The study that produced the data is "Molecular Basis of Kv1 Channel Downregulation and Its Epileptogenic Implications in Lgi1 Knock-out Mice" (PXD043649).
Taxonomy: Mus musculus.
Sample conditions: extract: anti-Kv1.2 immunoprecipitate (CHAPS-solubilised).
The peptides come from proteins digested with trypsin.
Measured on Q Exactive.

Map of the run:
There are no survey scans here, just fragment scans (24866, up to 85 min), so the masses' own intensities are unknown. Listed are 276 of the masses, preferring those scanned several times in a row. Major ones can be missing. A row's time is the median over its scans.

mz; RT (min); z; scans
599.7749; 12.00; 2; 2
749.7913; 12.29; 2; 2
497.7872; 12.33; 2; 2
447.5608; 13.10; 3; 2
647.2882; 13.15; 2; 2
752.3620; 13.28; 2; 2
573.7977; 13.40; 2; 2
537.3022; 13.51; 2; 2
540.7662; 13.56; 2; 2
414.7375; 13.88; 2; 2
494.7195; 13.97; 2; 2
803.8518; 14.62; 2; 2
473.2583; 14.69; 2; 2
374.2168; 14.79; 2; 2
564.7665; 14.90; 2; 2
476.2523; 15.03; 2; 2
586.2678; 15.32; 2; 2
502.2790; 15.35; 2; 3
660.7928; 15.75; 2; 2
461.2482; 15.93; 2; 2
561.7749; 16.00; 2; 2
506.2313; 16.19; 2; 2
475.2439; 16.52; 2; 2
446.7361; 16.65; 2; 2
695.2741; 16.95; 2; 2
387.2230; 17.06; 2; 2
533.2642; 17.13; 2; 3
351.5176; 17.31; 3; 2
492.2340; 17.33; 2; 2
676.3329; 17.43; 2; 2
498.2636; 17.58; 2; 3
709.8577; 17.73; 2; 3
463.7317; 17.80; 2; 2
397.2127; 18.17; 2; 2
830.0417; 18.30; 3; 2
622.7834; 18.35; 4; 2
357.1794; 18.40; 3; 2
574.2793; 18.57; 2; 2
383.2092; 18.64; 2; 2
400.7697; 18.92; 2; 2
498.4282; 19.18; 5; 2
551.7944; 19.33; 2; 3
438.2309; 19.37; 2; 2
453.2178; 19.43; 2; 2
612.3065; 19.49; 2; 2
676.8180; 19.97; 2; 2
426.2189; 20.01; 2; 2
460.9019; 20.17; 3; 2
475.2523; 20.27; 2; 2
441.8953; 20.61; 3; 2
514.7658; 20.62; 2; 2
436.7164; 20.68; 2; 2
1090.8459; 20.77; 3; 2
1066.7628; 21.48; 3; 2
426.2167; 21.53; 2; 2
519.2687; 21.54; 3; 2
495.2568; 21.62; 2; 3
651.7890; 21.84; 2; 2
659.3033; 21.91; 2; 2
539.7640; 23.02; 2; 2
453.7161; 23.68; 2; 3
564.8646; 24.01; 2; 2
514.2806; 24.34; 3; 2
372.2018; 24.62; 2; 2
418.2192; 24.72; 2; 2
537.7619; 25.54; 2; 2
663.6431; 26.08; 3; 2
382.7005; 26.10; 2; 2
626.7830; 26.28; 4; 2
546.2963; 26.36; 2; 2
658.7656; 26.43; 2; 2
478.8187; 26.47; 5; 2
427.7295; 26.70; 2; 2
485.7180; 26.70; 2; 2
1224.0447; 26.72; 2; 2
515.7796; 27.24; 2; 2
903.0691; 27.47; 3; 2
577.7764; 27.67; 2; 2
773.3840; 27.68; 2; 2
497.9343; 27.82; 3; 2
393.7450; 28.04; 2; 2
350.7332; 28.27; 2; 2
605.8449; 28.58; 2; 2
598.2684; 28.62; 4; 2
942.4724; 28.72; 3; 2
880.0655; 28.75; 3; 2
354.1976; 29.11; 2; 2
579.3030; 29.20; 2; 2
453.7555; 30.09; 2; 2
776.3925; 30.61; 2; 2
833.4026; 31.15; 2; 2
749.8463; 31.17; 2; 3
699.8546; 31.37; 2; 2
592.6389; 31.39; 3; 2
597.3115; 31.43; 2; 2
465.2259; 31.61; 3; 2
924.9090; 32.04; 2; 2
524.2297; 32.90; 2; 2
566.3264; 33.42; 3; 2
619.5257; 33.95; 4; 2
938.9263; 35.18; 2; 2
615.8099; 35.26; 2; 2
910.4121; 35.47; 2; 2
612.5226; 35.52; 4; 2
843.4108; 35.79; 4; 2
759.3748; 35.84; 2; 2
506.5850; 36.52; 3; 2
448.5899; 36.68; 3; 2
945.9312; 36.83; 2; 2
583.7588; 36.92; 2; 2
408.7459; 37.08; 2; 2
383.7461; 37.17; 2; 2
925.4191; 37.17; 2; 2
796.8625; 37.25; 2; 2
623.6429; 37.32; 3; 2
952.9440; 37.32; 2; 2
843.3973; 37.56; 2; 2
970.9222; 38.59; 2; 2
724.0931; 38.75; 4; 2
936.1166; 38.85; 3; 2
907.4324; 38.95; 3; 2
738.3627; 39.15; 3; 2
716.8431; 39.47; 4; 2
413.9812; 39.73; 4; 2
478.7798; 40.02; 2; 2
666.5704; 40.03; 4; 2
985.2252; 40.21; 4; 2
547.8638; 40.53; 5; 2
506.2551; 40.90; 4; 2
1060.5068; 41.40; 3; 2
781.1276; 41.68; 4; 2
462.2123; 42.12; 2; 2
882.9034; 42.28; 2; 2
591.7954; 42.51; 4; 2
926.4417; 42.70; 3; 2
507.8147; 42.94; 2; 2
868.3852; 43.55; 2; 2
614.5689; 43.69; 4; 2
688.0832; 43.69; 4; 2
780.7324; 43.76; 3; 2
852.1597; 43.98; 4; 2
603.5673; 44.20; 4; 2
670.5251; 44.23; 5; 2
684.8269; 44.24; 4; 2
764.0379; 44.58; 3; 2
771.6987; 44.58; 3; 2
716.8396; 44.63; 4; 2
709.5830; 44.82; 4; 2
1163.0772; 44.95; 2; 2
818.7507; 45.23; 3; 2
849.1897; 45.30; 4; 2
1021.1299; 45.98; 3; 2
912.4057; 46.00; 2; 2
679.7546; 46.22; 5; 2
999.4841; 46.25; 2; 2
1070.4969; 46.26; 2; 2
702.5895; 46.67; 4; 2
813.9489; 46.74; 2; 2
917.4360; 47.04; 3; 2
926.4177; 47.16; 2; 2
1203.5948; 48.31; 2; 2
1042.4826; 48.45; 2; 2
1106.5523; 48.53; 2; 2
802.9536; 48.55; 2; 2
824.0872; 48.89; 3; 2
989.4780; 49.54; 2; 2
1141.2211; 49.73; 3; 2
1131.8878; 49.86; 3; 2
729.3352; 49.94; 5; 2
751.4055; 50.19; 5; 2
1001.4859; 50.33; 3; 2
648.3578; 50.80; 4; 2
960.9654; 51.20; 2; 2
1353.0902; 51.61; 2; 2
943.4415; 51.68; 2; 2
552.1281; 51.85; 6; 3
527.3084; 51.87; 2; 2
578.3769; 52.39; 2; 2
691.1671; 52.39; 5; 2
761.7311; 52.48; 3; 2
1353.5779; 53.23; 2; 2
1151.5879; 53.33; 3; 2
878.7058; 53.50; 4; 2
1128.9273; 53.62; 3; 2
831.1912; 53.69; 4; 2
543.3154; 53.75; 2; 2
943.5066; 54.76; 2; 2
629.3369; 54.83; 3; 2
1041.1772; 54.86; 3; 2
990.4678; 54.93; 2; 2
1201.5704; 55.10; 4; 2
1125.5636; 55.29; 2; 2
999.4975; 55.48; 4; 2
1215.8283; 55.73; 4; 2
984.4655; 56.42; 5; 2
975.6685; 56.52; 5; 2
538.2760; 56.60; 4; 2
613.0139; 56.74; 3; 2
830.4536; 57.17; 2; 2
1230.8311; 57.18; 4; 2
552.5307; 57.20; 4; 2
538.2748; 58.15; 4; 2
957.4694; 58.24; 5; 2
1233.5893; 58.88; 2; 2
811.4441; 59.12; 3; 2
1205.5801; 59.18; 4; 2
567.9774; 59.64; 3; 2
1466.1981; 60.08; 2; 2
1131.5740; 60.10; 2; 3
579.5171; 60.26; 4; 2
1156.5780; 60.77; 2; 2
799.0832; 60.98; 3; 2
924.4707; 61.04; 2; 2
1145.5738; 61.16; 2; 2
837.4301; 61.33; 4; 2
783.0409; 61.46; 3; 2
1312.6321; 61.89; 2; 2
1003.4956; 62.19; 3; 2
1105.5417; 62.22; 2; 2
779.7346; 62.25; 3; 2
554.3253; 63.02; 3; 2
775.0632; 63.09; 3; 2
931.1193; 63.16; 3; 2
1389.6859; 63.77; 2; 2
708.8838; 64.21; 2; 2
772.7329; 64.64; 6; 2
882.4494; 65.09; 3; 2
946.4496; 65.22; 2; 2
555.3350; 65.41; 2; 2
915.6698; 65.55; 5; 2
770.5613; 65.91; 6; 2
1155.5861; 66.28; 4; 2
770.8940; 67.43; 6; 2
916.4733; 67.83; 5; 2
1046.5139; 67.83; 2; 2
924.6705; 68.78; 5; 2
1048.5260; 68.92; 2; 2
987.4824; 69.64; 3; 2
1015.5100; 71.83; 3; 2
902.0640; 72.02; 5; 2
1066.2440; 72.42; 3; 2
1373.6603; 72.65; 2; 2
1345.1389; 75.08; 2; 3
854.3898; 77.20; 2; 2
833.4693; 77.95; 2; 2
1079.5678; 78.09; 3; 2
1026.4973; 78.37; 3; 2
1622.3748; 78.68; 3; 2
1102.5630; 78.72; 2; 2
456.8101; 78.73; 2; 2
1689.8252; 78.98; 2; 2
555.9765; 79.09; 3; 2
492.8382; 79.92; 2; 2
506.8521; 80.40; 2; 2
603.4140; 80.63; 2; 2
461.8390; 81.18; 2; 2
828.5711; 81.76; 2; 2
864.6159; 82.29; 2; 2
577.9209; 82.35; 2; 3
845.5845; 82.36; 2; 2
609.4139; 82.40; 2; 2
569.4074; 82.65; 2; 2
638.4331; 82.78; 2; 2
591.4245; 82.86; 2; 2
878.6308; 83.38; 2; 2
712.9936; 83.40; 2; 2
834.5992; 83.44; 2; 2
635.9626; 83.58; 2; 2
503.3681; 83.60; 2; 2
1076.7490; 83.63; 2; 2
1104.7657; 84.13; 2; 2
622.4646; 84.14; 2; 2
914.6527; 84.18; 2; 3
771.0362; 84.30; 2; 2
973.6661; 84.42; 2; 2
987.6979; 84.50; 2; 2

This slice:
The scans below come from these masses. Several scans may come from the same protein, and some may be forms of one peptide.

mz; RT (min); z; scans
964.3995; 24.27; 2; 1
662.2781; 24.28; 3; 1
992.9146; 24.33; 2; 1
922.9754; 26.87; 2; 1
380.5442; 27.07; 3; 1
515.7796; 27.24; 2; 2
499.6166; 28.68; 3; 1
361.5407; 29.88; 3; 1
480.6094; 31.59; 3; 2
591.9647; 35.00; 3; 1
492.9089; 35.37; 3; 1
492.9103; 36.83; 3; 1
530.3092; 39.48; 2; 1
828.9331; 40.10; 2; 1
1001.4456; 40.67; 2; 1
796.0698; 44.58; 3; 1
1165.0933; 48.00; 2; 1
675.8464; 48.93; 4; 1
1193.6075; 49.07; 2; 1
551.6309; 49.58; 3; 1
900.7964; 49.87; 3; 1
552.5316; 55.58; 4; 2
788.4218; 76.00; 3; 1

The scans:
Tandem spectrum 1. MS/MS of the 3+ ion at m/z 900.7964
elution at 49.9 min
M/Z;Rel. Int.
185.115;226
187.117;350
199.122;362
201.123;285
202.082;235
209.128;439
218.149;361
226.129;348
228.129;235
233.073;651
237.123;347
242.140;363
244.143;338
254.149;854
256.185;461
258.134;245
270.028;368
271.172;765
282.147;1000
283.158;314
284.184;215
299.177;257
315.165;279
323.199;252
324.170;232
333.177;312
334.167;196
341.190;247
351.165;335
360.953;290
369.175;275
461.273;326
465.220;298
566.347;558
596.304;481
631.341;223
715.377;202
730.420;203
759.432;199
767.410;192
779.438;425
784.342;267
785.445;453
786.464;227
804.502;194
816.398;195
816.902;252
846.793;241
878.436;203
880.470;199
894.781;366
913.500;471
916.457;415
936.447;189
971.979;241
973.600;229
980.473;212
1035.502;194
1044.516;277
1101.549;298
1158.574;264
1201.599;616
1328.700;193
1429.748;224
Assigned peaks:
  218.15 y2 +AK
  333.18 y3 +D
  461.27 y4 +K
  323.20 y6 2+ +AL
  759.43 y7 +N
  1429.75 y13
  715.38 y13 2+
  816.40 y15 2+ +SD
  916.46 y17 2+ +SI
  980.47 y18 2+ +Q
  1044.52 y19 2+ +Q
  1201.60 y22 2+ +SNL
  299.18 b2 +[Carbamidomethyl]-QI
  878.44 b15 2+
  201.12 y2-NH3
  315.17 y3-H2O
  971.98 y18-NH3 2+
  1035.50 y19-H2O 2+
  282.15 b2-NH3
  369.18 b3-NH3
  596.30 b5-NH3
  271.17 a2
  894.78 prec-H2O 3+
  816.90 y15 2+ iso1
Leading candidate: [Carbamidomethyl]-QISNLQQSISDAEQRGENALKDAK (0.50)
From: Keratin, type II cytoskeletal 1 (KRT1, P04264, Homo sapiens) (or a close relative), a common contaminant, if the peptide is right

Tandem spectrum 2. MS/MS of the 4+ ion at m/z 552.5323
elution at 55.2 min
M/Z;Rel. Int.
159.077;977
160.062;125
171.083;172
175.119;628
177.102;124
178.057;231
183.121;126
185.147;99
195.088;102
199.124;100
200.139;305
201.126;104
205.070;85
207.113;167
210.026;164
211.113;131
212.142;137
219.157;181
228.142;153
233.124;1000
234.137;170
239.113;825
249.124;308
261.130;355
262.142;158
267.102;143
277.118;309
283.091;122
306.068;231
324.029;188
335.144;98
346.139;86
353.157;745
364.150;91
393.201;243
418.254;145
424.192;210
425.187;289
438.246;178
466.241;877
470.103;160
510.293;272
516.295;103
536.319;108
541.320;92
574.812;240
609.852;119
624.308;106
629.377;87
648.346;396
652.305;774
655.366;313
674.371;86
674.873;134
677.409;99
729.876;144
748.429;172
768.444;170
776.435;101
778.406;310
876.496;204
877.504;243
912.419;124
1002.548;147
Assigned peaks:
  175.12 y1 +R
  510.29 y8 2+
  574.81 y9 2+ +E
  648.35 y10 2+ +F
  729.88 y11 2+ +Y
  778.41 y12 2+ +P
  239.11 b2 +TH
  353.16 b3 +N
  466.24 b4 +L
  652.31 b5 +E[Carbamidomethyl]
  912.42 b7 +PY
  541.32 y4-NH3
  655.37 y5-NH3
  768.44 y6-NH3
  1002.55 y8-NH3
  335.14 b3-H2O
  438.25 a4
  624.31 a5
  346.14 int. FES-H2O
  364.15 int. FES
Leading candidate: THNLE[Carbamidomethyl]PYFESFINNLRR (0.90)
From: Keratin, type II cytoskeletal 1 (KRT1, P04264, Homo sapiens) (or a close relative), a common contaminant

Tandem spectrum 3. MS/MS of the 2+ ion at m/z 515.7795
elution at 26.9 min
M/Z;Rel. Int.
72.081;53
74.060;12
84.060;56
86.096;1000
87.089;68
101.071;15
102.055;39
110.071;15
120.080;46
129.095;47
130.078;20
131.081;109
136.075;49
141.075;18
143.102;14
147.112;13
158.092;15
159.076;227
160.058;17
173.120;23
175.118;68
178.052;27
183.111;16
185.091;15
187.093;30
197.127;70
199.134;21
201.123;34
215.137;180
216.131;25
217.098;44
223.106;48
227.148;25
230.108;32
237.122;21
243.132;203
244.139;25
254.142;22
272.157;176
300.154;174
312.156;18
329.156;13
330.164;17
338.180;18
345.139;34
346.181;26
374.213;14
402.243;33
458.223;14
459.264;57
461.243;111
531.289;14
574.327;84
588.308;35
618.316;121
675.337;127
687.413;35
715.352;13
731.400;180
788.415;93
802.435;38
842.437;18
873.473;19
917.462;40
Assigned peaks:
  175.12 y1 +R
  402.24 y3 +LN
  531.29 y4 +E
  618.32 y5 +S
  731.40 y6 +I
  917.46 y7 +E[Carbamidomethyl]
  300.15 b2 +IE[Carbamidomethyl]
  158.09 y1-NH3
  272.16 a2
  183.11 int. IS-H2O
  201.12 int. IS
  215.14 int. EL-CO
  243.13 int. EL
  312.16 int. ISE-H2O
  330.16 int. ISE
  86.10 imm(L/I)
  102.06 imm(E)
Leading candidate: IE[Carbamidomethyl]ISELNR (0.25)
From: Keratin, type II cytoskeletal 1 (KRT1, P04264, Homo sapiens) (or a close relative), a common contaminant, if the peptide is right

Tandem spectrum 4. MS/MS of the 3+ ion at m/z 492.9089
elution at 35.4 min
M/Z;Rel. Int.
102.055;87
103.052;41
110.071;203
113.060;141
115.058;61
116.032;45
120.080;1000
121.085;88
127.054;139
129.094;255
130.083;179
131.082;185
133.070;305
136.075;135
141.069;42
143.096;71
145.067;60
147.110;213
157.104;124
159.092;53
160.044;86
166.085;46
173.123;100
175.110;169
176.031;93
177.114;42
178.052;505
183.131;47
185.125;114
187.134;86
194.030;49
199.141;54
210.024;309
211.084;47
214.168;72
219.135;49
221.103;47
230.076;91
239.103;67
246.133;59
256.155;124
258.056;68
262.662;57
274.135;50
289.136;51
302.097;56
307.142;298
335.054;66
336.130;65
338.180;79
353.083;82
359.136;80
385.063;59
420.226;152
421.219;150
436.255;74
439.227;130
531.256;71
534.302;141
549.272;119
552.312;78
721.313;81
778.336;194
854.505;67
Assigned peaks:
  147.11 y1 +K
  307.14 y2 +C[Carbamidomethyl]
  420.23 y3 +L
  549.27 y4 +E
  721.31 y5 +D[Carbamidomethyl]
  778.34 y6 +G
  338.18 b3 +SLH
  439.23 b4 +T
  552.31 b5 +L
  531.26 y4-H2O
  421.22 b4-H2O
  534.30 b5-H2O
  102.06 imm(E)
  110.07 imm(H)
  120.08 imm(F)
  121.09 imm(F) iso1
Leading candidate: SLHTLFGD[Carbamidomethyl]ELC[Carbamidomethyl]K (0.70)
From: Albumin (ALB, P02769, Bos taurus), a common contaminant, if the peptide is right

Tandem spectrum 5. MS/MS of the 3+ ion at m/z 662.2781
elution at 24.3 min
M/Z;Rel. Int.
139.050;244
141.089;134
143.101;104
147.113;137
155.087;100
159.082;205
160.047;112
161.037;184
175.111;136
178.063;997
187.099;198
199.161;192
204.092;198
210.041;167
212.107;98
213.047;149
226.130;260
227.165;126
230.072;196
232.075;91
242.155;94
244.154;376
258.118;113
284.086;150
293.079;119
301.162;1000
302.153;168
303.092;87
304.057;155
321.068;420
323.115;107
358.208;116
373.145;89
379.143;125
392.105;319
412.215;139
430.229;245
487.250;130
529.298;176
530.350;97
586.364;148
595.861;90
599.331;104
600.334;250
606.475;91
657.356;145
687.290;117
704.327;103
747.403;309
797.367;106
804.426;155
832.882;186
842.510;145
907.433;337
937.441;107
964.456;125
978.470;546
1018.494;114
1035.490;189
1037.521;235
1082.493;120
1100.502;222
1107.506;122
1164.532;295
Assigned peaks:
  147.11 y1 +K
  430.23 y4 +EGP
  529.30 y5 +V
  600.33 y6 +A
  747.40 y7 +F
  907.43 y8 +C[Carbamidomethyl]
  978.47 y9 +A
  1164.53 y10 +E[Carbamidomethyl]
  704.33 y12 2+ +DK
  797.37 y14 2+ +AD
  832.88 y15 2+ +A
  321.07 b2 +C[Carbamidomethyl]C[Carbamidomethyl]
  392.11 b3 +A
  412.22 y4-H2O
  379.14 int. AC[Carbamidomethyl]F
Leading candidate: C[Carbamidomethyl]C[Carbamidomethyl]AADDKE[Carbamidomethyl]AC[Carbamidomethyl]FAVEGPK (0.40); else C[Carbamidomethyl]C[Carbamidomethyl]AADD[Carbamidomethyl]KEAC[Carbamidomethyl]FAVEGPK (0.20); else C[Carbamidomethyl]C[Carbamidomethyl]AADDK[Carbamidomethyl]EAC[Carbamidomethyl]FAVEGPK (0.10)
The fragments leave the site open.
From: Albumin (ALB, P02769, Bos taurus), a common contaminant, if the peptide is right

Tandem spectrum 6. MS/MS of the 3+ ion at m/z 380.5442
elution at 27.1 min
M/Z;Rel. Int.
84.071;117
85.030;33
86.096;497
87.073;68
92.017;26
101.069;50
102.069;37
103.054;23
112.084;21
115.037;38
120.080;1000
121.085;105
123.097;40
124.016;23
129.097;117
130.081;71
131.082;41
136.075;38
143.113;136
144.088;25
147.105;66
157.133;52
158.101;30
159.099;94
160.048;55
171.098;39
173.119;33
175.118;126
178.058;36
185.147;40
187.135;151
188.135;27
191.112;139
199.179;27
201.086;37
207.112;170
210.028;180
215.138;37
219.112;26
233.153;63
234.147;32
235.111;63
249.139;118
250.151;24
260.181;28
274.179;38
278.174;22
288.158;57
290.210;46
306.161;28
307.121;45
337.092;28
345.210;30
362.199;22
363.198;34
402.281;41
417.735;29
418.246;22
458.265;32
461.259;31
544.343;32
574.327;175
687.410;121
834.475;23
Assigned peaks:
  175.12 y1 +R
  402.28 y3 +KV
  574.33 y4 +D[Carbamidomethyl]
  687.41 y5 +I
  834.48 y6 +F
  461.26 y7 2+ +S
  219.11 b2 +FA
  86.10 imm(L/I)
  120.08 imm(F)
  121.09 imm(F) iso1
Leading candidate: FASFID[Carbamidomethyl]KVR (0.75)
From: Keratin, type II cytoskeletal 1 (KRT1, P04264, Homo sapiens) (or a close relative), a common contaminant, if the peptide is right

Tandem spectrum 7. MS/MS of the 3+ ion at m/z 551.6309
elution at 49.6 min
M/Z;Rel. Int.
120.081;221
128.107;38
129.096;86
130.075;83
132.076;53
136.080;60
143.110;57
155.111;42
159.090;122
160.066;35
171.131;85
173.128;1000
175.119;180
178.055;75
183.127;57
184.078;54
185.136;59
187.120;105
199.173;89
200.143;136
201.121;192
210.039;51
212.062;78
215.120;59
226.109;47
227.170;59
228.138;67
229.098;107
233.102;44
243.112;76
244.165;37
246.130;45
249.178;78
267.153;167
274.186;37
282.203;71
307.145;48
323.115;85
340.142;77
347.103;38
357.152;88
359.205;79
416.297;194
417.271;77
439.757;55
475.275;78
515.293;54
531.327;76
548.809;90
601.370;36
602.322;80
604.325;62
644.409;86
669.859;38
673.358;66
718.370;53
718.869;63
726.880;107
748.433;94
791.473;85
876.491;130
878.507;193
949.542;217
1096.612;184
Assigned peaks:
  175.12 y1 +R
  274.19 y2 +V
  416.30 y3 +K[Methyl]
  531.33 y4 +D
  644.41 y5 +I
  791.47 y6 +F
  878.51 y7 +S
  439.76 y7 2+
  949.54 y8 +A
  475.28 y8 2+
  1096.61 y9 +F
  548.81 y9 2+
  669.86 y11 2+ +NQ
  726.88 y12 2+ +N
  201.12 b2 +SL
  604.33 y10-NH3 2+
  718.37 y12-NH3 2+
  173.13 a2
  357.15 int. NNQ
  120.08 imm(F)
  718.87 y12-NH3 2+ iso1
Leading candidate: SLNNQFASFIDK[Methyl]VR (0.90)
From: Keratin, type II cytoskeletal 1 (KRT1, P04264, Homo sapiens) (or a close relative), a common contaminant

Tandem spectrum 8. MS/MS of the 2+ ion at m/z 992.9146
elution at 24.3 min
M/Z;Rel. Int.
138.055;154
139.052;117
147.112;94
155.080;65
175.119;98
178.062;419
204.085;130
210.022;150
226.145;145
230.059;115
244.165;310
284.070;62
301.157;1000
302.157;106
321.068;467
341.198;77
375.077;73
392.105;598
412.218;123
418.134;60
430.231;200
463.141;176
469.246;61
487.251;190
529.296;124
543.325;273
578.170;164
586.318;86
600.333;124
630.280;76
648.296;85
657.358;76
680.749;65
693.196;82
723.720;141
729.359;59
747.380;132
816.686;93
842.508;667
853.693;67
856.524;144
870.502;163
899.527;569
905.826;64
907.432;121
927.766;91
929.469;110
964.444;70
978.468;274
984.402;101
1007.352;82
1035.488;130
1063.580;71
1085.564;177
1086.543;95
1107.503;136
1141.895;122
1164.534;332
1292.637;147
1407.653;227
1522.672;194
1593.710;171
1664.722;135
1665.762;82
Assigned peaks:
  147.11 y1 +K
  244.17 y2 +P
  430.23 y4 +EG
  529.30 y5 +V
  600.33 y6 +A
  907.43 y8 +C[Carbamidomethyl]F
  978.47 y9 +A
  1164.53 y10 +E[Carbamidomethyl]
  1292.64 y11 +K
  1407.65 y12 +D
  1522.67 y13 +D
  1593.71 y14 +A
  321.07 b2 +C[Carbamidomethyl]C[Carbamidomethyl]
  392.11 b3 +A
  463.14 b4 +A
  578.17 b5 +D
  693.20 b6 +D
  1007.35 b8 +KE[Carbamidomethyl]
  412.22 y4-H2O
  984.40 prec-NH3 2+
Leading candidate: C[Carbamidomethyl]C[Carbamidomethyl]AADDKE[Carbamidomethyl]AC[Carbamidomethyl]FAVEGPK (0.65); else C[Carbamidomethyl]C[Carbamidomethyl]AADDK[Carbamidomethyl]EAC[Carbamidomethyl]FAVEGPK (0.10)
The fragments leave the site open.
From: Albumin (ALB, P02769, Bos taurus), a common contaminant, if the peptide is right

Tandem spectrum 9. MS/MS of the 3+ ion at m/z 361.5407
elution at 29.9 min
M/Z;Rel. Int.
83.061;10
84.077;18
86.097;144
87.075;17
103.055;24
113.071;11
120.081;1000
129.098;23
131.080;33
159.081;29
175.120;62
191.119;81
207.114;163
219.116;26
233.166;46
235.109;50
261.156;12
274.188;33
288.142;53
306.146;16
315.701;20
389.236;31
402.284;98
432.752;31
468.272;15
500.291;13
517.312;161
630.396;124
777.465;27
Assigned peaks:
  175.12 y1 +R
  274.19 y2 +V
  402.28 y3 +K
  517.31 y4 +D
  630.40 y5 +I
  315.70 y5 2+
  777.47 y6 +F
  389.24 y6 2+
  432.75 y7 2+ +S
  468.27 y8 2+ +A
  219.12 b2 +FA
  306.15 b3 +S
  191.12 a2
  207.11 int. SF-CO
  235.11 int. SF
  86.10 imm(L/I)
  120.08 imm(F)
Leading candidate: FASFIDKVR (0.99)
From: Keratin, type II cytoskeletal 1 (KRT1, P04264, Homo sapiens) (or a close relative), a common contaminant

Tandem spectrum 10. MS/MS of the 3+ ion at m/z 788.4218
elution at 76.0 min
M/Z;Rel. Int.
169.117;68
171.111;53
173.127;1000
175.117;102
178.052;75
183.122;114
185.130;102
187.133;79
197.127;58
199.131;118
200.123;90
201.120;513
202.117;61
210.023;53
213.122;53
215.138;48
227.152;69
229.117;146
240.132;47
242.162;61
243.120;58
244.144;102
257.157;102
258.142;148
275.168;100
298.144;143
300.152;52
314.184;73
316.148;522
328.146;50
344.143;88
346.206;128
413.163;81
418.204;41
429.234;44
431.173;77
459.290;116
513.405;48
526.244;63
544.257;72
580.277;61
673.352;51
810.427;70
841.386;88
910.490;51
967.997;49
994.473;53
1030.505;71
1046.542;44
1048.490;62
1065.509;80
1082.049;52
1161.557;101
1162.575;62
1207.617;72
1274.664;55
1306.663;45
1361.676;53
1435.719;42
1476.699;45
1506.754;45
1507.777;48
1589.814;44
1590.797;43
Assigned peaks:
  275.17 y2 +QK
  346.21 y3 +A
  459.29 y4 +I
  994.47 y8
  1065.51 y9 +A
  1207.62 y10 +K[Methyl]
  1306.66 y11 +V
  1435.72 y12 +E
  1506.75 y13 +A
  810.43 y14 2+ +I
  910.49 y16 2+ +SI
  968.00 y17 2+ +D
  1082.05 y19 2+ +DL
  201.12 b2 +SL
  316.15 b3 +D
  429.23 b4 +L
  544.26 b5 +D
  257.16 y2-H2O
  258.14 y2-NH3
  1048.49 y9-NH3
  526.24 b5-H2O
  173.13 a2
  229.12 int. LD
  300.15 int. AEV
  344.14 int. DLD
  431.17 int. DLDS
Leading candidate: SLDLDSIIAEVK[Methyl]AQYEDIAQK (0.80); else SLDLDSIIAE[Methyl]VKAQYEDIAQK (0.10)
The fragments leave the site open.
From: Keratin, type II cytoskeletal 1 (KRT1, P04264, Homo sapiens) (or a close relative), a common contaminant

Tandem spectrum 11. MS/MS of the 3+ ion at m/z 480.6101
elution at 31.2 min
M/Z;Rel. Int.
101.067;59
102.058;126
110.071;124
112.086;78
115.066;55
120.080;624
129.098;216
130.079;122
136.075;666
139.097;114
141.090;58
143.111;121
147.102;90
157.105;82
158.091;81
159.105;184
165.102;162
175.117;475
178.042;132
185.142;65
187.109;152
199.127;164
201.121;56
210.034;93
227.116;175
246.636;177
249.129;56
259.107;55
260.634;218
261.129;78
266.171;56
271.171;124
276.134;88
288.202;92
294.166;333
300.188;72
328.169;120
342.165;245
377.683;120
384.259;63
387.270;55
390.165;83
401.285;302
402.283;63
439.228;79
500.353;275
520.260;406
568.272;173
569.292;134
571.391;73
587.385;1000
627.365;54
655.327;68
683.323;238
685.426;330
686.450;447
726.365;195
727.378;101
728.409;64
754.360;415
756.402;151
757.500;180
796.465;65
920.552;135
Assigned peaks:
  175.12 y1 +R
  288.20 y2 +L
  401.29 y3 +L
  500.35 y4 +V
  587.39 y5 +S
  686.45 y6 +V
  920.55 y8 +YA
  294.17 b2 +RH
  520.26 b4 +PE
  260.63 b4 2+
  683.32 b5 +Y
  342.17 b5 2+
  754.36 b6 +A
  377.68 b6 2+
  158.09 y1-NH3
  384.26 y3-NH3
  187.11 b3-H2O 2+
  266.17 a2
  655.33 a5
  726.37 a6
  300.19 int. SVL
  390.17 int. PEY
  110.07 imm(H)
  112.09 imm(R-NH3)
  136.08 imm(Y)
Leading candidate: RHPEYAVSVLLR (0.99)
From: Albumin (ALB, P02769, Bos taurus), a common contaminant

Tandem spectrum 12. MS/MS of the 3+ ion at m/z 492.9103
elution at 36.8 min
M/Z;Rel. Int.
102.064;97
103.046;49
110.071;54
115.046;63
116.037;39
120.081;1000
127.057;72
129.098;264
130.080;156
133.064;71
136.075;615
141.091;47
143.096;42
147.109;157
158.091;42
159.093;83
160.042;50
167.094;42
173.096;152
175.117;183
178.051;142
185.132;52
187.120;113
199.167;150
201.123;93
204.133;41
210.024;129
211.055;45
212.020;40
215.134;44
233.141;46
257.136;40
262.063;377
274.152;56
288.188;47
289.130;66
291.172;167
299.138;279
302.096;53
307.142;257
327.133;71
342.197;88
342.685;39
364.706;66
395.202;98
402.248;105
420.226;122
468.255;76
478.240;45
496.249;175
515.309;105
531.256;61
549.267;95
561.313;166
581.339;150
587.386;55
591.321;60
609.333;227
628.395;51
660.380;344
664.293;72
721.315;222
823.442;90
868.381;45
Assigned peaks:
  307.14 y2 +C[Carbamidomethyl]K
  420.23 y3 +L
  549.27 y4 +E
  664.29 y5 +D
  721.32 y6 +G
  868.38 y7 +F
  201.12 b2 +SL
  395.20 b3 +H[Carbamidomethyl]
  496.25 b4 +T
  609.33 b5 +L
  289.13 y2-H2O
  531.26 y4-H2O
  478.24 b4-H2O
  591.32 b5-H2O
  468.26 a4
  581.34 a5
  302.10 int. GDE
  110.07 imm(H)
  120.08 imm(F)
Leading candidate: SLH[Carbamidomethyl]TLFGDELC[Carbamidomethyl]K (0.45); else [Carbamidomethyl]-SLHTLFGDELC[Carbamidomethyl]K (0.40)
The fragments leave the site open.
From: Albumin (ALB, P02769, Bos taurus), a common contaminant

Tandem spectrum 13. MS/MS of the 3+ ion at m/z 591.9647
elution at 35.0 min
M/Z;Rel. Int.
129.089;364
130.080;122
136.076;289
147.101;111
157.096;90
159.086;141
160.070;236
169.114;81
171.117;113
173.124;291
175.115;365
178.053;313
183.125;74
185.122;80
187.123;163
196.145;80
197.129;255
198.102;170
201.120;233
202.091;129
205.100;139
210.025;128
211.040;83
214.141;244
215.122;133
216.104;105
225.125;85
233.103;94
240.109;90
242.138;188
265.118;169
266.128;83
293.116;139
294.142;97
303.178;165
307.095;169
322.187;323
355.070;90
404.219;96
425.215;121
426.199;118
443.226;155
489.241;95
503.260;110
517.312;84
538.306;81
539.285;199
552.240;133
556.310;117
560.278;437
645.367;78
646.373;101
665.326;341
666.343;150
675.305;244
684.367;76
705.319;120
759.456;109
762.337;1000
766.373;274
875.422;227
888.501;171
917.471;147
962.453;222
Assigned peaks:
  303.18 y2 +QR
  489.24 y3 +E[Carbamidomethyl]
  560.28 y4 +A
  675.31 y5 +D
  762.34 y6 +S
  875.42 y7 +I
  962.45 y8 +S
  443.23 b4
  556.31 b5 +L
  684.37 b6 +Q
  225.13 b2-NH3
  425.22 b4-H2O
  426.20 b4-NH3
  539.29 b5-NH3
Leading candidate: QISNLQQSISDAE[Carbamidomethyl]QR (0.75)
From: Keratin, type II cytoskeletal 1 (KRT1, P04264, Homo sapiens) (or a close relative), a common contaminant, if the peptide is right

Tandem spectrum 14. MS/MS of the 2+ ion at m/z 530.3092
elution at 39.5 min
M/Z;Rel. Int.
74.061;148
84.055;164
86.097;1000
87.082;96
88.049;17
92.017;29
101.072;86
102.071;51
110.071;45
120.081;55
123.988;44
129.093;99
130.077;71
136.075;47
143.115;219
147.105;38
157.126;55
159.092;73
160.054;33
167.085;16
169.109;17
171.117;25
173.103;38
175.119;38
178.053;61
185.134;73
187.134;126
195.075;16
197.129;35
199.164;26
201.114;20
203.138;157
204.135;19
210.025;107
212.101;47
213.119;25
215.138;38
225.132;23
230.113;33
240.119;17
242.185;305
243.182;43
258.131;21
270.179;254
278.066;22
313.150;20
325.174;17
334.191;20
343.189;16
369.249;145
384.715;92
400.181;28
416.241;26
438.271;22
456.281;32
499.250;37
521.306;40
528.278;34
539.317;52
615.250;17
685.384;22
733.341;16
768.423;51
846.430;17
Assigned peaks:
  203.14 y2 +LA
  270.18 b2 +[Carbamidomethyl]-LV
  369.25 b3 +V
  456.28 b4 +S
  685.38 b6 +TQ
  438.27 b4-H2O
  539.32 b5-H2O
  768.42 b7-H2O
  242.19 a2
  212.10 int. TQ-H2O
  230.11 int. TQ
  86.10 imm(L/I)
Leading candidate: [Carbamidomethyl]-LVVSTQTALA (0.75)
From: Albumin (ALB, P02769, Bos taurus), a common contaminant, if the peptide is right

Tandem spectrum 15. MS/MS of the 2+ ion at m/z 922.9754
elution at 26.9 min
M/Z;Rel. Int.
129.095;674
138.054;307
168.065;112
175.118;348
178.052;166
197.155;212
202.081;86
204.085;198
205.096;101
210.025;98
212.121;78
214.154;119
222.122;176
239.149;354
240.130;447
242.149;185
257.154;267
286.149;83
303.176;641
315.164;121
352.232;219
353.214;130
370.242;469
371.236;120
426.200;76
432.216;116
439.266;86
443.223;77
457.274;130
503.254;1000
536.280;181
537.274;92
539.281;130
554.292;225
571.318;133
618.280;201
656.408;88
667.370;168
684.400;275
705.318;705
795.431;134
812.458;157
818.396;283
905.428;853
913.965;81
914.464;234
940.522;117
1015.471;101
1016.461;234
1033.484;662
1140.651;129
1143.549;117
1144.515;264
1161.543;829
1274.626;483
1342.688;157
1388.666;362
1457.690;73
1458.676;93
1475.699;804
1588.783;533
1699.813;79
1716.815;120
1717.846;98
Assigned peaks:
  175.12 y1 +R
  303.18 y2 +Q
  432.22 y3 +E
  503.25 y4 +A
  618.28 y5 +D
  705.32 y6 +S
  818.40 y7 +I
  905.43 y8 +S
  1033.48 y9 +Q
  1161.54 y10 +Q
  1274.63 y11 +L
  1388.67 y12 +N
  1475.70 y13 +S
  1588.78 y14 +I
  370.24 b3 +KQI
  457.27 b4 +S
  571.32 b5 +N
  684.40 b6 +L
  812.46 b7 +Q
  940.52 b8 +Q
  1342.69 b12
  286.15 y2-NH3
  1015.47 y9-H2O
  1016.46 y9-NH3
  1144.52 y10-NH3
  1457.69 y13-H2O
  1458.68 y13-NH3
  1699.81 y15-NH3
  239.15 b2-H2O
  240.13 b2-NH3
  352.23 b3-H2O
  353.21 b3-NH3
  439.27 b4-H2O
  554.29 b5-NH3
  667.37 b6-NH3
  795.43 b7-NH3
  656.41 a6
  913.97 prec-H2O 2+
  914.46 prec-NH3 2+
  202.08 int. SN
  214.15 int. QI-CO
  242.15 int. QI
  315.16 int. ISN
  443.22 int. QISN
Leading candidate: KQISNLQQSISDAEQR (0.99)
From: Keratin, type II cytoskeletal 1 (KRT1, P04264, Homo sapiens) (or a close relative), a common contaminant

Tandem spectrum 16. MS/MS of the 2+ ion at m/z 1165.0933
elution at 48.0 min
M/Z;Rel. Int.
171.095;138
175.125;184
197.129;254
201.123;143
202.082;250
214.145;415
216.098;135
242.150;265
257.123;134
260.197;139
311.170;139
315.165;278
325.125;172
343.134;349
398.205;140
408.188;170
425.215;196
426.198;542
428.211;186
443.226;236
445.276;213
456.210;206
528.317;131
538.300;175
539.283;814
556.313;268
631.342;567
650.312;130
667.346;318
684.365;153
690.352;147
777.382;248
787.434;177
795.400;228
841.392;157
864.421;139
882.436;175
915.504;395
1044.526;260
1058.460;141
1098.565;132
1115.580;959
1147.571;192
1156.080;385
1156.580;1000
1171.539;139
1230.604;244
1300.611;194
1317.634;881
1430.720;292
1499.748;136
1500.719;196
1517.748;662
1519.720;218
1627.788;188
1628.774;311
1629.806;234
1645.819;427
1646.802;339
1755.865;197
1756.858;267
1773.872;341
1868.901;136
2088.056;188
Assigned peaks:
  260.20 y2 +LK
  445.28 y4 +NA
  631.34 y6 +GE
  787.43 y7 +R
  915.50 y8 +Q
  1044.53 y9 +E
  1115.58 y10 +A
  1230.60 y11 +D
  1317.63 y12 +S
  1430.72 y13 +I
  1517.75 y14 +S
  1645.82 y15 +Q
  1773.87 y16 +Q
  2088.06 y19 +SNL
  242.15 b2 +QI
  443.23 b4 +SN
  556.31 b5 +L
  684.37 b6 +Q
  1755.87 b16
  1098.57 y10-NH3
  1300.61 y12-NH3
  650.31 y12-H2O 2+
  1499.75 y14-H2O
  1500.72 y14-NH3
  1627.79 y15-H2O
  1628.77 y15-NH3
  1756.86 y16-NH3
  311.17 b3-H2O
  425.22 b4-H2O
  426.20 b4-NH3
  538.30 b5-H2O
  539.28 b5-NH3
  667.35 b6-NH3
  795.40 b7-NH3
  882.44 b8-NH3
  528.32 a5
  1156.08 prec-H2O 2+
  1156.58 prec-NH3 2+
  201.12 int. IS
  202.08 int. SN
  216.10 int. QS
  257.12 int. QQ
  315.17 int. ISN
  428.21 int. ENAL
Leading candidate: QISNLQQSISDAEQRGENALK (0.99)
From: Keratin, type II cytoskeletal 1 (KRT1, P04264, Homo sapiens) (or a close relative), a common contaminant

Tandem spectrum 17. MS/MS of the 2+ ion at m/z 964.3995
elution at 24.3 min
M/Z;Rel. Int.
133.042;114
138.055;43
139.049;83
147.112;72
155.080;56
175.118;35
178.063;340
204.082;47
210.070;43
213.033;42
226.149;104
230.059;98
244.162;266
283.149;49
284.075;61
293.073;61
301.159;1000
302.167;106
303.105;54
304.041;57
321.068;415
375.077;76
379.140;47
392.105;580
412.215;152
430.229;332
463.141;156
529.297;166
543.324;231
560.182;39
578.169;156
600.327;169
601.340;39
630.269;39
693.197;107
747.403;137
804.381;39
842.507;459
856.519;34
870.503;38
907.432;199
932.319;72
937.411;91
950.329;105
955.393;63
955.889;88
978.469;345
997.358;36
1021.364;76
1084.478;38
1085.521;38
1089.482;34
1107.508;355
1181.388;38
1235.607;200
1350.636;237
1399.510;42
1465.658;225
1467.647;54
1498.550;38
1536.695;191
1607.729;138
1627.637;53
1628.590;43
Assigned peaks:
  147.11 y1 +K
  244.16 y2 +P
  430.23 y4 +EG
  529.30 y5 +V
  600.33 y6 +A
  747.40 y7 +F
  907.43 y8 +C[Carbamidomethyl]
  978.47 y9 +A
  1107.51 y10 +E
  1235.61 y11 +K
  1350.64 y12 +D
  1465.66 y13 +D
  1536.70 y14 +A
  1607.73 y15 +A
  804.38 y15 2+
  321.07 b2 +C[Carbamidomethyl]C[Carbamidomethyl]
  392.11 b3 +A
  463.14 b4 +A
  578.17 b5 +D
  693.20 b6 +D
  950.33 b8 +KE
  1021.36 b9 +A
  1181.39 b10 +C[Carbamidomethyl]
  1399.51 b12 +FA
  412.22 y4-H2O
  932.32 b8-H2O
  133.04 a1
  293.07 a2
  955.39 prec-H2O 2+
  955.89 prec-NH3 2+
  155.08 int. GP
  379.14 int. AC[Carbamidomethyl]F
Leading candidate: C[Carbamidomethyl]C[Carbamidomethyl]AADDKEAC[Carbamidomethyl]FAVEGPK (0.99)
From: Albumin (ALB, P02769, Bos taurus), a common contaminant

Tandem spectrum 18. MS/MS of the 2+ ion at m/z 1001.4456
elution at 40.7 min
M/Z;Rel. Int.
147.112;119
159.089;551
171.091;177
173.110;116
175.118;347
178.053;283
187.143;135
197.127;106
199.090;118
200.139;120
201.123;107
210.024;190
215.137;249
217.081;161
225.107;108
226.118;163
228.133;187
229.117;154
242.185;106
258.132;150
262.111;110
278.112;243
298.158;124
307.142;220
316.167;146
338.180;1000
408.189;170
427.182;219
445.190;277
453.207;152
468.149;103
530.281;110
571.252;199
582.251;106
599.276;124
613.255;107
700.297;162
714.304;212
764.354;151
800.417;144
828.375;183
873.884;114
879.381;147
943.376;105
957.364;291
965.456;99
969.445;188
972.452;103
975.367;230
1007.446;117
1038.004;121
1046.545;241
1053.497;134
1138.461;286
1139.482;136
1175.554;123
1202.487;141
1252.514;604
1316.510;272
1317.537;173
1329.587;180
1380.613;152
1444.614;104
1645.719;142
Assigned peaks:
  175.12 y1 +R
  338.18 y2 +Y
  453.21 y3 +D
  582.25 y4 +E
  943.38 y7 +DM[Oxidation]V
  1202.49 y9 +MQ
  1316.51 y10 +N
  1444.61 y11 +K
  229.12 b2 +LD
  445.19 b4 +SE
  800.42 b7 +LKN
  764.35 y6-CH4SO
  879.38 y7-CH4SO
  1252.51 y10-CH4SO
  1380.61 y11-CH4SO
  714.30 y11-NH3 2+
  427.18 b4-H2O
  201.12 a2
  969.45 prec-CH4SO 2+
Leading candidate: LDSELKNMQDM[Oxidation]VEDYR (0.95)
From: Keratin, type II cytoskeletal 1 (KRT1, P04264, Homo sapiens) (or a close relative), a common contaminant

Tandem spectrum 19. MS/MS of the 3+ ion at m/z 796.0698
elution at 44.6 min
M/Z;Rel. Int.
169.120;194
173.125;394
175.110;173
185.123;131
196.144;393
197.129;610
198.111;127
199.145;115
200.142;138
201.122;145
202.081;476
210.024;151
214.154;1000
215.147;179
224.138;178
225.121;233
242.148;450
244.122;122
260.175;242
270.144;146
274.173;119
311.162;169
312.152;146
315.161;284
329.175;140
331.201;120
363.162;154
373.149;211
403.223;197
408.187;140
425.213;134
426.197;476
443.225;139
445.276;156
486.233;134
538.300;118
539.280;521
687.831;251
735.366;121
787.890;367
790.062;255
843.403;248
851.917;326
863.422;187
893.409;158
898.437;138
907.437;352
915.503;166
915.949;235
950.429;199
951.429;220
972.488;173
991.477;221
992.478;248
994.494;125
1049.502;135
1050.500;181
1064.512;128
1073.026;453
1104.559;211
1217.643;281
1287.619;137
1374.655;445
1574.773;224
Assigned peaks:
  445.28 y4
  915.50 y8
  1287.62 y11 +DAE[Carbamidomethyl]
  1374.66 y12 +S
  687.83 y12 2+
  1574.77 y14 +SI
  787.89 y14 2+
  851.92 y15 2+ +Q
  915.95 y16 2+ +Q
  972.49 y17 2+ +L
  1073.03 y19 2+ +SN
  242.15 b2 +QI
  443.23 b4 +SN
  735.37 y13-H2O 2+
  843.40 y15-NH3 2+
  907.44 y16-NH3 2+
  1064.51 y19-NH3 2+
  224.14 b2-H2O
  225.12 b2-NH3
  312.15 b3-NH3
  425.21 b4-H2O
  426.20 b4-NH3
  538.30 b5-H2O
  539.28 b5-NH3
  898.44 b16-NH3 2+
  214.15 a2
  790.06 prec-H2O 3+
  201.12 int. IS
  202.08 int. SN
Leading candidate: QISNLQQSISDAE[Carbamidomethyl]QRGENALK (0.20); else QISNLQQSISD[Carbamidomethyl]AEQRGENALK (0.15)
The fragments leave the site open.
From: Keratin, type II cytoskeletal 1 (KRT1, P04264, Homo sapiens) (or a close relative), a common contaminant, if the peptide is right

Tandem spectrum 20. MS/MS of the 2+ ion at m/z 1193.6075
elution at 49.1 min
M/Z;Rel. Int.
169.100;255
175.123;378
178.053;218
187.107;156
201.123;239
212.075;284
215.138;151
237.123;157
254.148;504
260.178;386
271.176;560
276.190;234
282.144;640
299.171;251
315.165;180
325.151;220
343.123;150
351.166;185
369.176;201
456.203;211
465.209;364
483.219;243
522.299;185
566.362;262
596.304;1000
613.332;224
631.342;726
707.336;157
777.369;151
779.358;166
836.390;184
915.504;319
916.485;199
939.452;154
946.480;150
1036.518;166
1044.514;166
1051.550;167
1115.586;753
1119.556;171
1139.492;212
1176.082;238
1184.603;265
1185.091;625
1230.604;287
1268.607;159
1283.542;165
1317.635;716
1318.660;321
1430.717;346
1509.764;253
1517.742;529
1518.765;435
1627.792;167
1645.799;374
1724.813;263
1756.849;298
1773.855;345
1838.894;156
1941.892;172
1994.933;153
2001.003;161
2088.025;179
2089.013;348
Assigned peaks: none
Leading candidate: unknown

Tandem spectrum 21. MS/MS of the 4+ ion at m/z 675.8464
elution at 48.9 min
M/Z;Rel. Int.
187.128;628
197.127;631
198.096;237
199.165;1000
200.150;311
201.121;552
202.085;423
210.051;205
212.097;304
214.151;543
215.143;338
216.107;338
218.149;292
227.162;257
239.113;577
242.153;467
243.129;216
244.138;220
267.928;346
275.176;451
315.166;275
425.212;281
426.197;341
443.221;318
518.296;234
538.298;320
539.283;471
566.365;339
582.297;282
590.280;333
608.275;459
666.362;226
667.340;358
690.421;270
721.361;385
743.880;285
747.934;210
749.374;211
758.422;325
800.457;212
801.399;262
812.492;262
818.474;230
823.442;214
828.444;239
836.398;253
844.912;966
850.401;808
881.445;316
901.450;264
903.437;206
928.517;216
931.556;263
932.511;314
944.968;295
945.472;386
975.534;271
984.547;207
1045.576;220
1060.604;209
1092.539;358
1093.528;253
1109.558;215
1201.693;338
Assigned peaks:
  218.15 y2 +AK
  518.30 y4 +KD[Carbamidomethyl]
  743.88 y13 2+
  801.40 y14 2+ +D
  844.91 y15 2+ +S
  901.45 y16 2+ +I
  944.97 y17 2+ +S
  242.15 b2 +QI
  443.22 b4 +SN
  201.12 y2-NH3
  836.40 y15-NH3 2+
  425.21 b4-H2O
  426.20 b4-NH3
  538.30 b5-H2O
  539.28 b5-NH3
  666.36 b6-H2O
  667.34 b6-NH3
  881.45 b8-H2O
  214.15 a2
  315.17 int. ISN
  945.47 y17 2+ iso1
Leading candidate: QISNLQQSISDAEQRGENALKD[Carbamidomethyl]AK (0.15); else QISNLQQSISDAEQRGENALK[Carbamidomethyl]DAK (0.10)
The fragments leave the site open.
From: Keratin, type II cytoskeletal 1 (KRT1, P04264, Homo sapiens) (or a close relative), a common contaminant, if the peptide is right

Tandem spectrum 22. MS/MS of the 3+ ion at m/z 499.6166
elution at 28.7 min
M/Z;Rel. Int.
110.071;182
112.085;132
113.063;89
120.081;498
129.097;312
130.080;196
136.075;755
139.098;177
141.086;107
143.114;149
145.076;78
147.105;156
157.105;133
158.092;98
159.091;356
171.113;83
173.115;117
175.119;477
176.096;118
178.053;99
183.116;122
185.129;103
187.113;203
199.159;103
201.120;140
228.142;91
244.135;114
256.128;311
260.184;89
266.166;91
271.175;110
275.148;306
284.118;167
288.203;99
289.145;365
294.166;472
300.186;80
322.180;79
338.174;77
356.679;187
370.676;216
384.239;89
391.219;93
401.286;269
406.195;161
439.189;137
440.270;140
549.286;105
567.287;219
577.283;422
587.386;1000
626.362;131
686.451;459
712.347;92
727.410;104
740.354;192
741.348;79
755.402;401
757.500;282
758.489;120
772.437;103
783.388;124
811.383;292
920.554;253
Against scan 11, the neutral mass is about 57.02 Da heavier. Shared peaks include scan 11's b2, y1, y2, y3, y5, y6 and y8. Shifted by that mass, divided by the ion's charge: scan 11's b4 to 577.28, b4 2+ to 289.15, b5 2+ to 370.68, b6 to 811.38, b6 2+ to 406.20.
Assigned peaks:
  175.12 y1 +R
  288.20 y2 +L
  401.29 y3 +L
  587.39 y5 +SV
  686.45 y6 +V
  920.55 y8 +YA
  294.17 b2 +RH
  391.22 b3 +P
  577.28 b4 +E[Carbamidomethyl]
  289.15 b4 2+
  370.68 b5 2+ +Y
  811.38 b6 +A
  406.20 b6 2+
  158.09 y1-NH3
  271.18 y2-NH3
  549.29 a4
  783.39 a6
  171.11 int. AV
  110.07 imm(H)
  112.09 imm(R-NH3)
  136.08 imm(Y)
Leading candidate: RHPE[Carbamidomethyl]YAVSVLLR (0.85)
From: Albumin (ALB, P02769, Bos taurus), a common contaminant

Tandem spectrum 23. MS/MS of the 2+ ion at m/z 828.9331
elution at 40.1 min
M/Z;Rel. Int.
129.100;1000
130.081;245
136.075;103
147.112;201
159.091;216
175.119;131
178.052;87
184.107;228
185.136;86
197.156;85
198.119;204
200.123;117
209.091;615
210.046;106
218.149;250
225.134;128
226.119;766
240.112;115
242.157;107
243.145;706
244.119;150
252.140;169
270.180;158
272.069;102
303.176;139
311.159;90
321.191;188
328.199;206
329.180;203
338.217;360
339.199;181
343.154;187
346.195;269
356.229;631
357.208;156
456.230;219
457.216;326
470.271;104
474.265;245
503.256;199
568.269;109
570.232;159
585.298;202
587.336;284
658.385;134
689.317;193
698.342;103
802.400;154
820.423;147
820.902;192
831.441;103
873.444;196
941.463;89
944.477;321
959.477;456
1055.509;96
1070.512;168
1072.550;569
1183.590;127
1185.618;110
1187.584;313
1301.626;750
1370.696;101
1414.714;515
Assigned peaks:
  147.11 y1 +K
  218.15 y2 +A
  474.27 y4 +QQ
  658.39 y6 +AL
  959.48 y8 +E[Carbamidomethyl]D
  1187.58 y10 +DL
  1301.63 y11 +N
  1414.71 y12 +L
  243.15 b2 +NK
  356.23 b3 +L
  470.27 b4 +N
  585.30 b5 +D
  1070.51 b9
  1183.59 b10 +L
  328.20 y3-H2O
  329.18 y3-NH3
  941.46 y8-H2O
  225.13 b2-H2O
  226.12 b2-NH3
  338.22 b3-H2O
  339.20 b3-NH3
  568.27 b5-NH3
  820.42 prec-NH3 2+
Leading candidate: NKLNDLE[Carbamidomethyl]DALQQAK (0.40); else NKLNDLED[Carbamidomethyl]ALQQAK (0.35)
The fragments leave the site open.
From: Keratin, type II cytoskeletal 1 (KRT1, P04264, Homo sapiens) (or a close relative), a common contaminant, if the peptide is right

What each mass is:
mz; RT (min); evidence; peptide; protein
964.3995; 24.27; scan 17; C[Carbamidomethyl]C[Carbamidomethyl]AADDKEAC[Carbamidomethyl]FAVEGPK; ALB of Bos taurus, a contaminant
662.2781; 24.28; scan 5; C[Carbamidomethyl]C[Carbamidomethyl]AADDKE[Carbamidomethyl]AC[Carbamidomethyl]FAVEGPK (only a guess); ALB of Bos taurus, a contaminant, if the peptide is right
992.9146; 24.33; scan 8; C[Carbamidomethyl]C[Carbamidomethyl]AADDKE[Carbamidomethyl]AC[Carbamidomethyl]FAVEGPK (uncertain); ALB of Bos taurus, a contaminant, if the peptide is right
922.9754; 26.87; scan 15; KQISNLQQSISDAEQR; KRT1 of Homo sapiens (or a close relative), a contaminant
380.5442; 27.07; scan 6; FASFID[Carbamidomethyl]KVR (uncertain); KRT1 of Homo sapiens (or a close relative), a contaminant, if the peptide is right
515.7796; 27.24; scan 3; IE[Carbamidomethyl]ISELNR (only a guess); KRT1 of Homo sapiens (or a close relative), a contaminant, if the peptide is right
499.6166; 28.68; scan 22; RHPE[Carbamidomethyl]YAVSVLLR; ALB of Bos taurus, a contaminant
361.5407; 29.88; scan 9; FASFIDKVR; KRT1 of Homo sapiens (or a close relative), a contaminant
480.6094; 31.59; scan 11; RHPEYAVSVLLR; ALB of Bos taurus, a contaminant
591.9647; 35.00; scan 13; QISNLQQSISDAE[Carbamidomethyl]QR (uncertain); KRT1 of Homo sapiens (or a close relative), a contaminant, if the peptide is right
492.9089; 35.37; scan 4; SLHTLFGD[Carbamidomethyl]ELC[Carbamidomethyl]K (uncertain); ALB of Bos taurus, a contaminant, if the peptide is right
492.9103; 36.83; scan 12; SLH[Carbamidomethyl]TLFGDELC[Carbamidomethyl]K (site uncertain); ALB of Bos taurus, a contaminant
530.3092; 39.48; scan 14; [Carbamidomethyl]-LVVSTQTALA (uncertain); ALB of Bos taurus, a contaminant, if the peptide is right
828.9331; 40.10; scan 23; NKLNDLE[Carbamidomethyl]DALQQAK (only a guess); KRT1 of Homo sapiens (or a close relative), a contaminant, if the peptide is right
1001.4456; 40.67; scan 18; LDSELKNMQDM[Oxidation]VEDYR; KRT1 of Homo sapiens (or a close relative), a contaminant
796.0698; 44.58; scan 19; QISNLQQSISDAE[Carbamidomethyl]QRGENALK (only a guess); KRT1 of Homo sapiens (or a close relative), a contaminant, if the peptide is right
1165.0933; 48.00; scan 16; QISNLQQSISDAEQRGENALK; KRT1 of Homo sapiens (or a close relative), a contaminant
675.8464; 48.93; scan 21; QISNLQQSISDAEQRGENALKD[Carbamidomethyl]AK (only a guess); KRT1 of Homo sapiens (or a close relative), a contaminant, if the peptide is right
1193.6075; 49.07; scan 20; unknown; -
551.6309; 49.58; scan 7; SLNNQFASFIDK[Methyl]VR; KRT1 of Homo sapiens (or a close relative), a contaminant
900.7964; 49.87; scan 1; [Carbamidomethyl]-QISNLQQSISDAEQRGENALKDAK (uncertain); KRT1 of Homo sapiens (or a close relative), a contaminant, if the peptide is right
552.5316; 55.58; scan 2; THNLE[Carbamidomethyl]PYFESFINNLRR; KRT1 of Homo sapiens (or a close relative), a contaminant
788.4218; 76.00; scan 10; SLDLDSIIAEVK[Methyl]AQYEDIAQK (site uncertain); KRT1 of Homo sapiens (or a close relative), a contaminant

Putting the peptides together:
- Scans 2, 7, 9, 10, 15, 16 and 18: 7 peptides of Keratin, type II cytoskeletal 1 (KRT1, P04264, Homo sapiens), a common contaminant. These scans cover residues 186-199, 224-240, 252-267, 344-364 and 417-438 of its 644 residues. 1 of the peptides could also come from a close relative. Scans 1, 3, 6, 13, 19, 21 and 23 may belong here too.
- Scans 11, 12, 17 and 22: 3 peptides of Albumin (ALB, P02769, Bos taurus), a common contaminant. These scans cover residues 89-100, 360-371 and 581-597 of its 607 residues. Scans 4, 5, 8 and 14 may belong here too.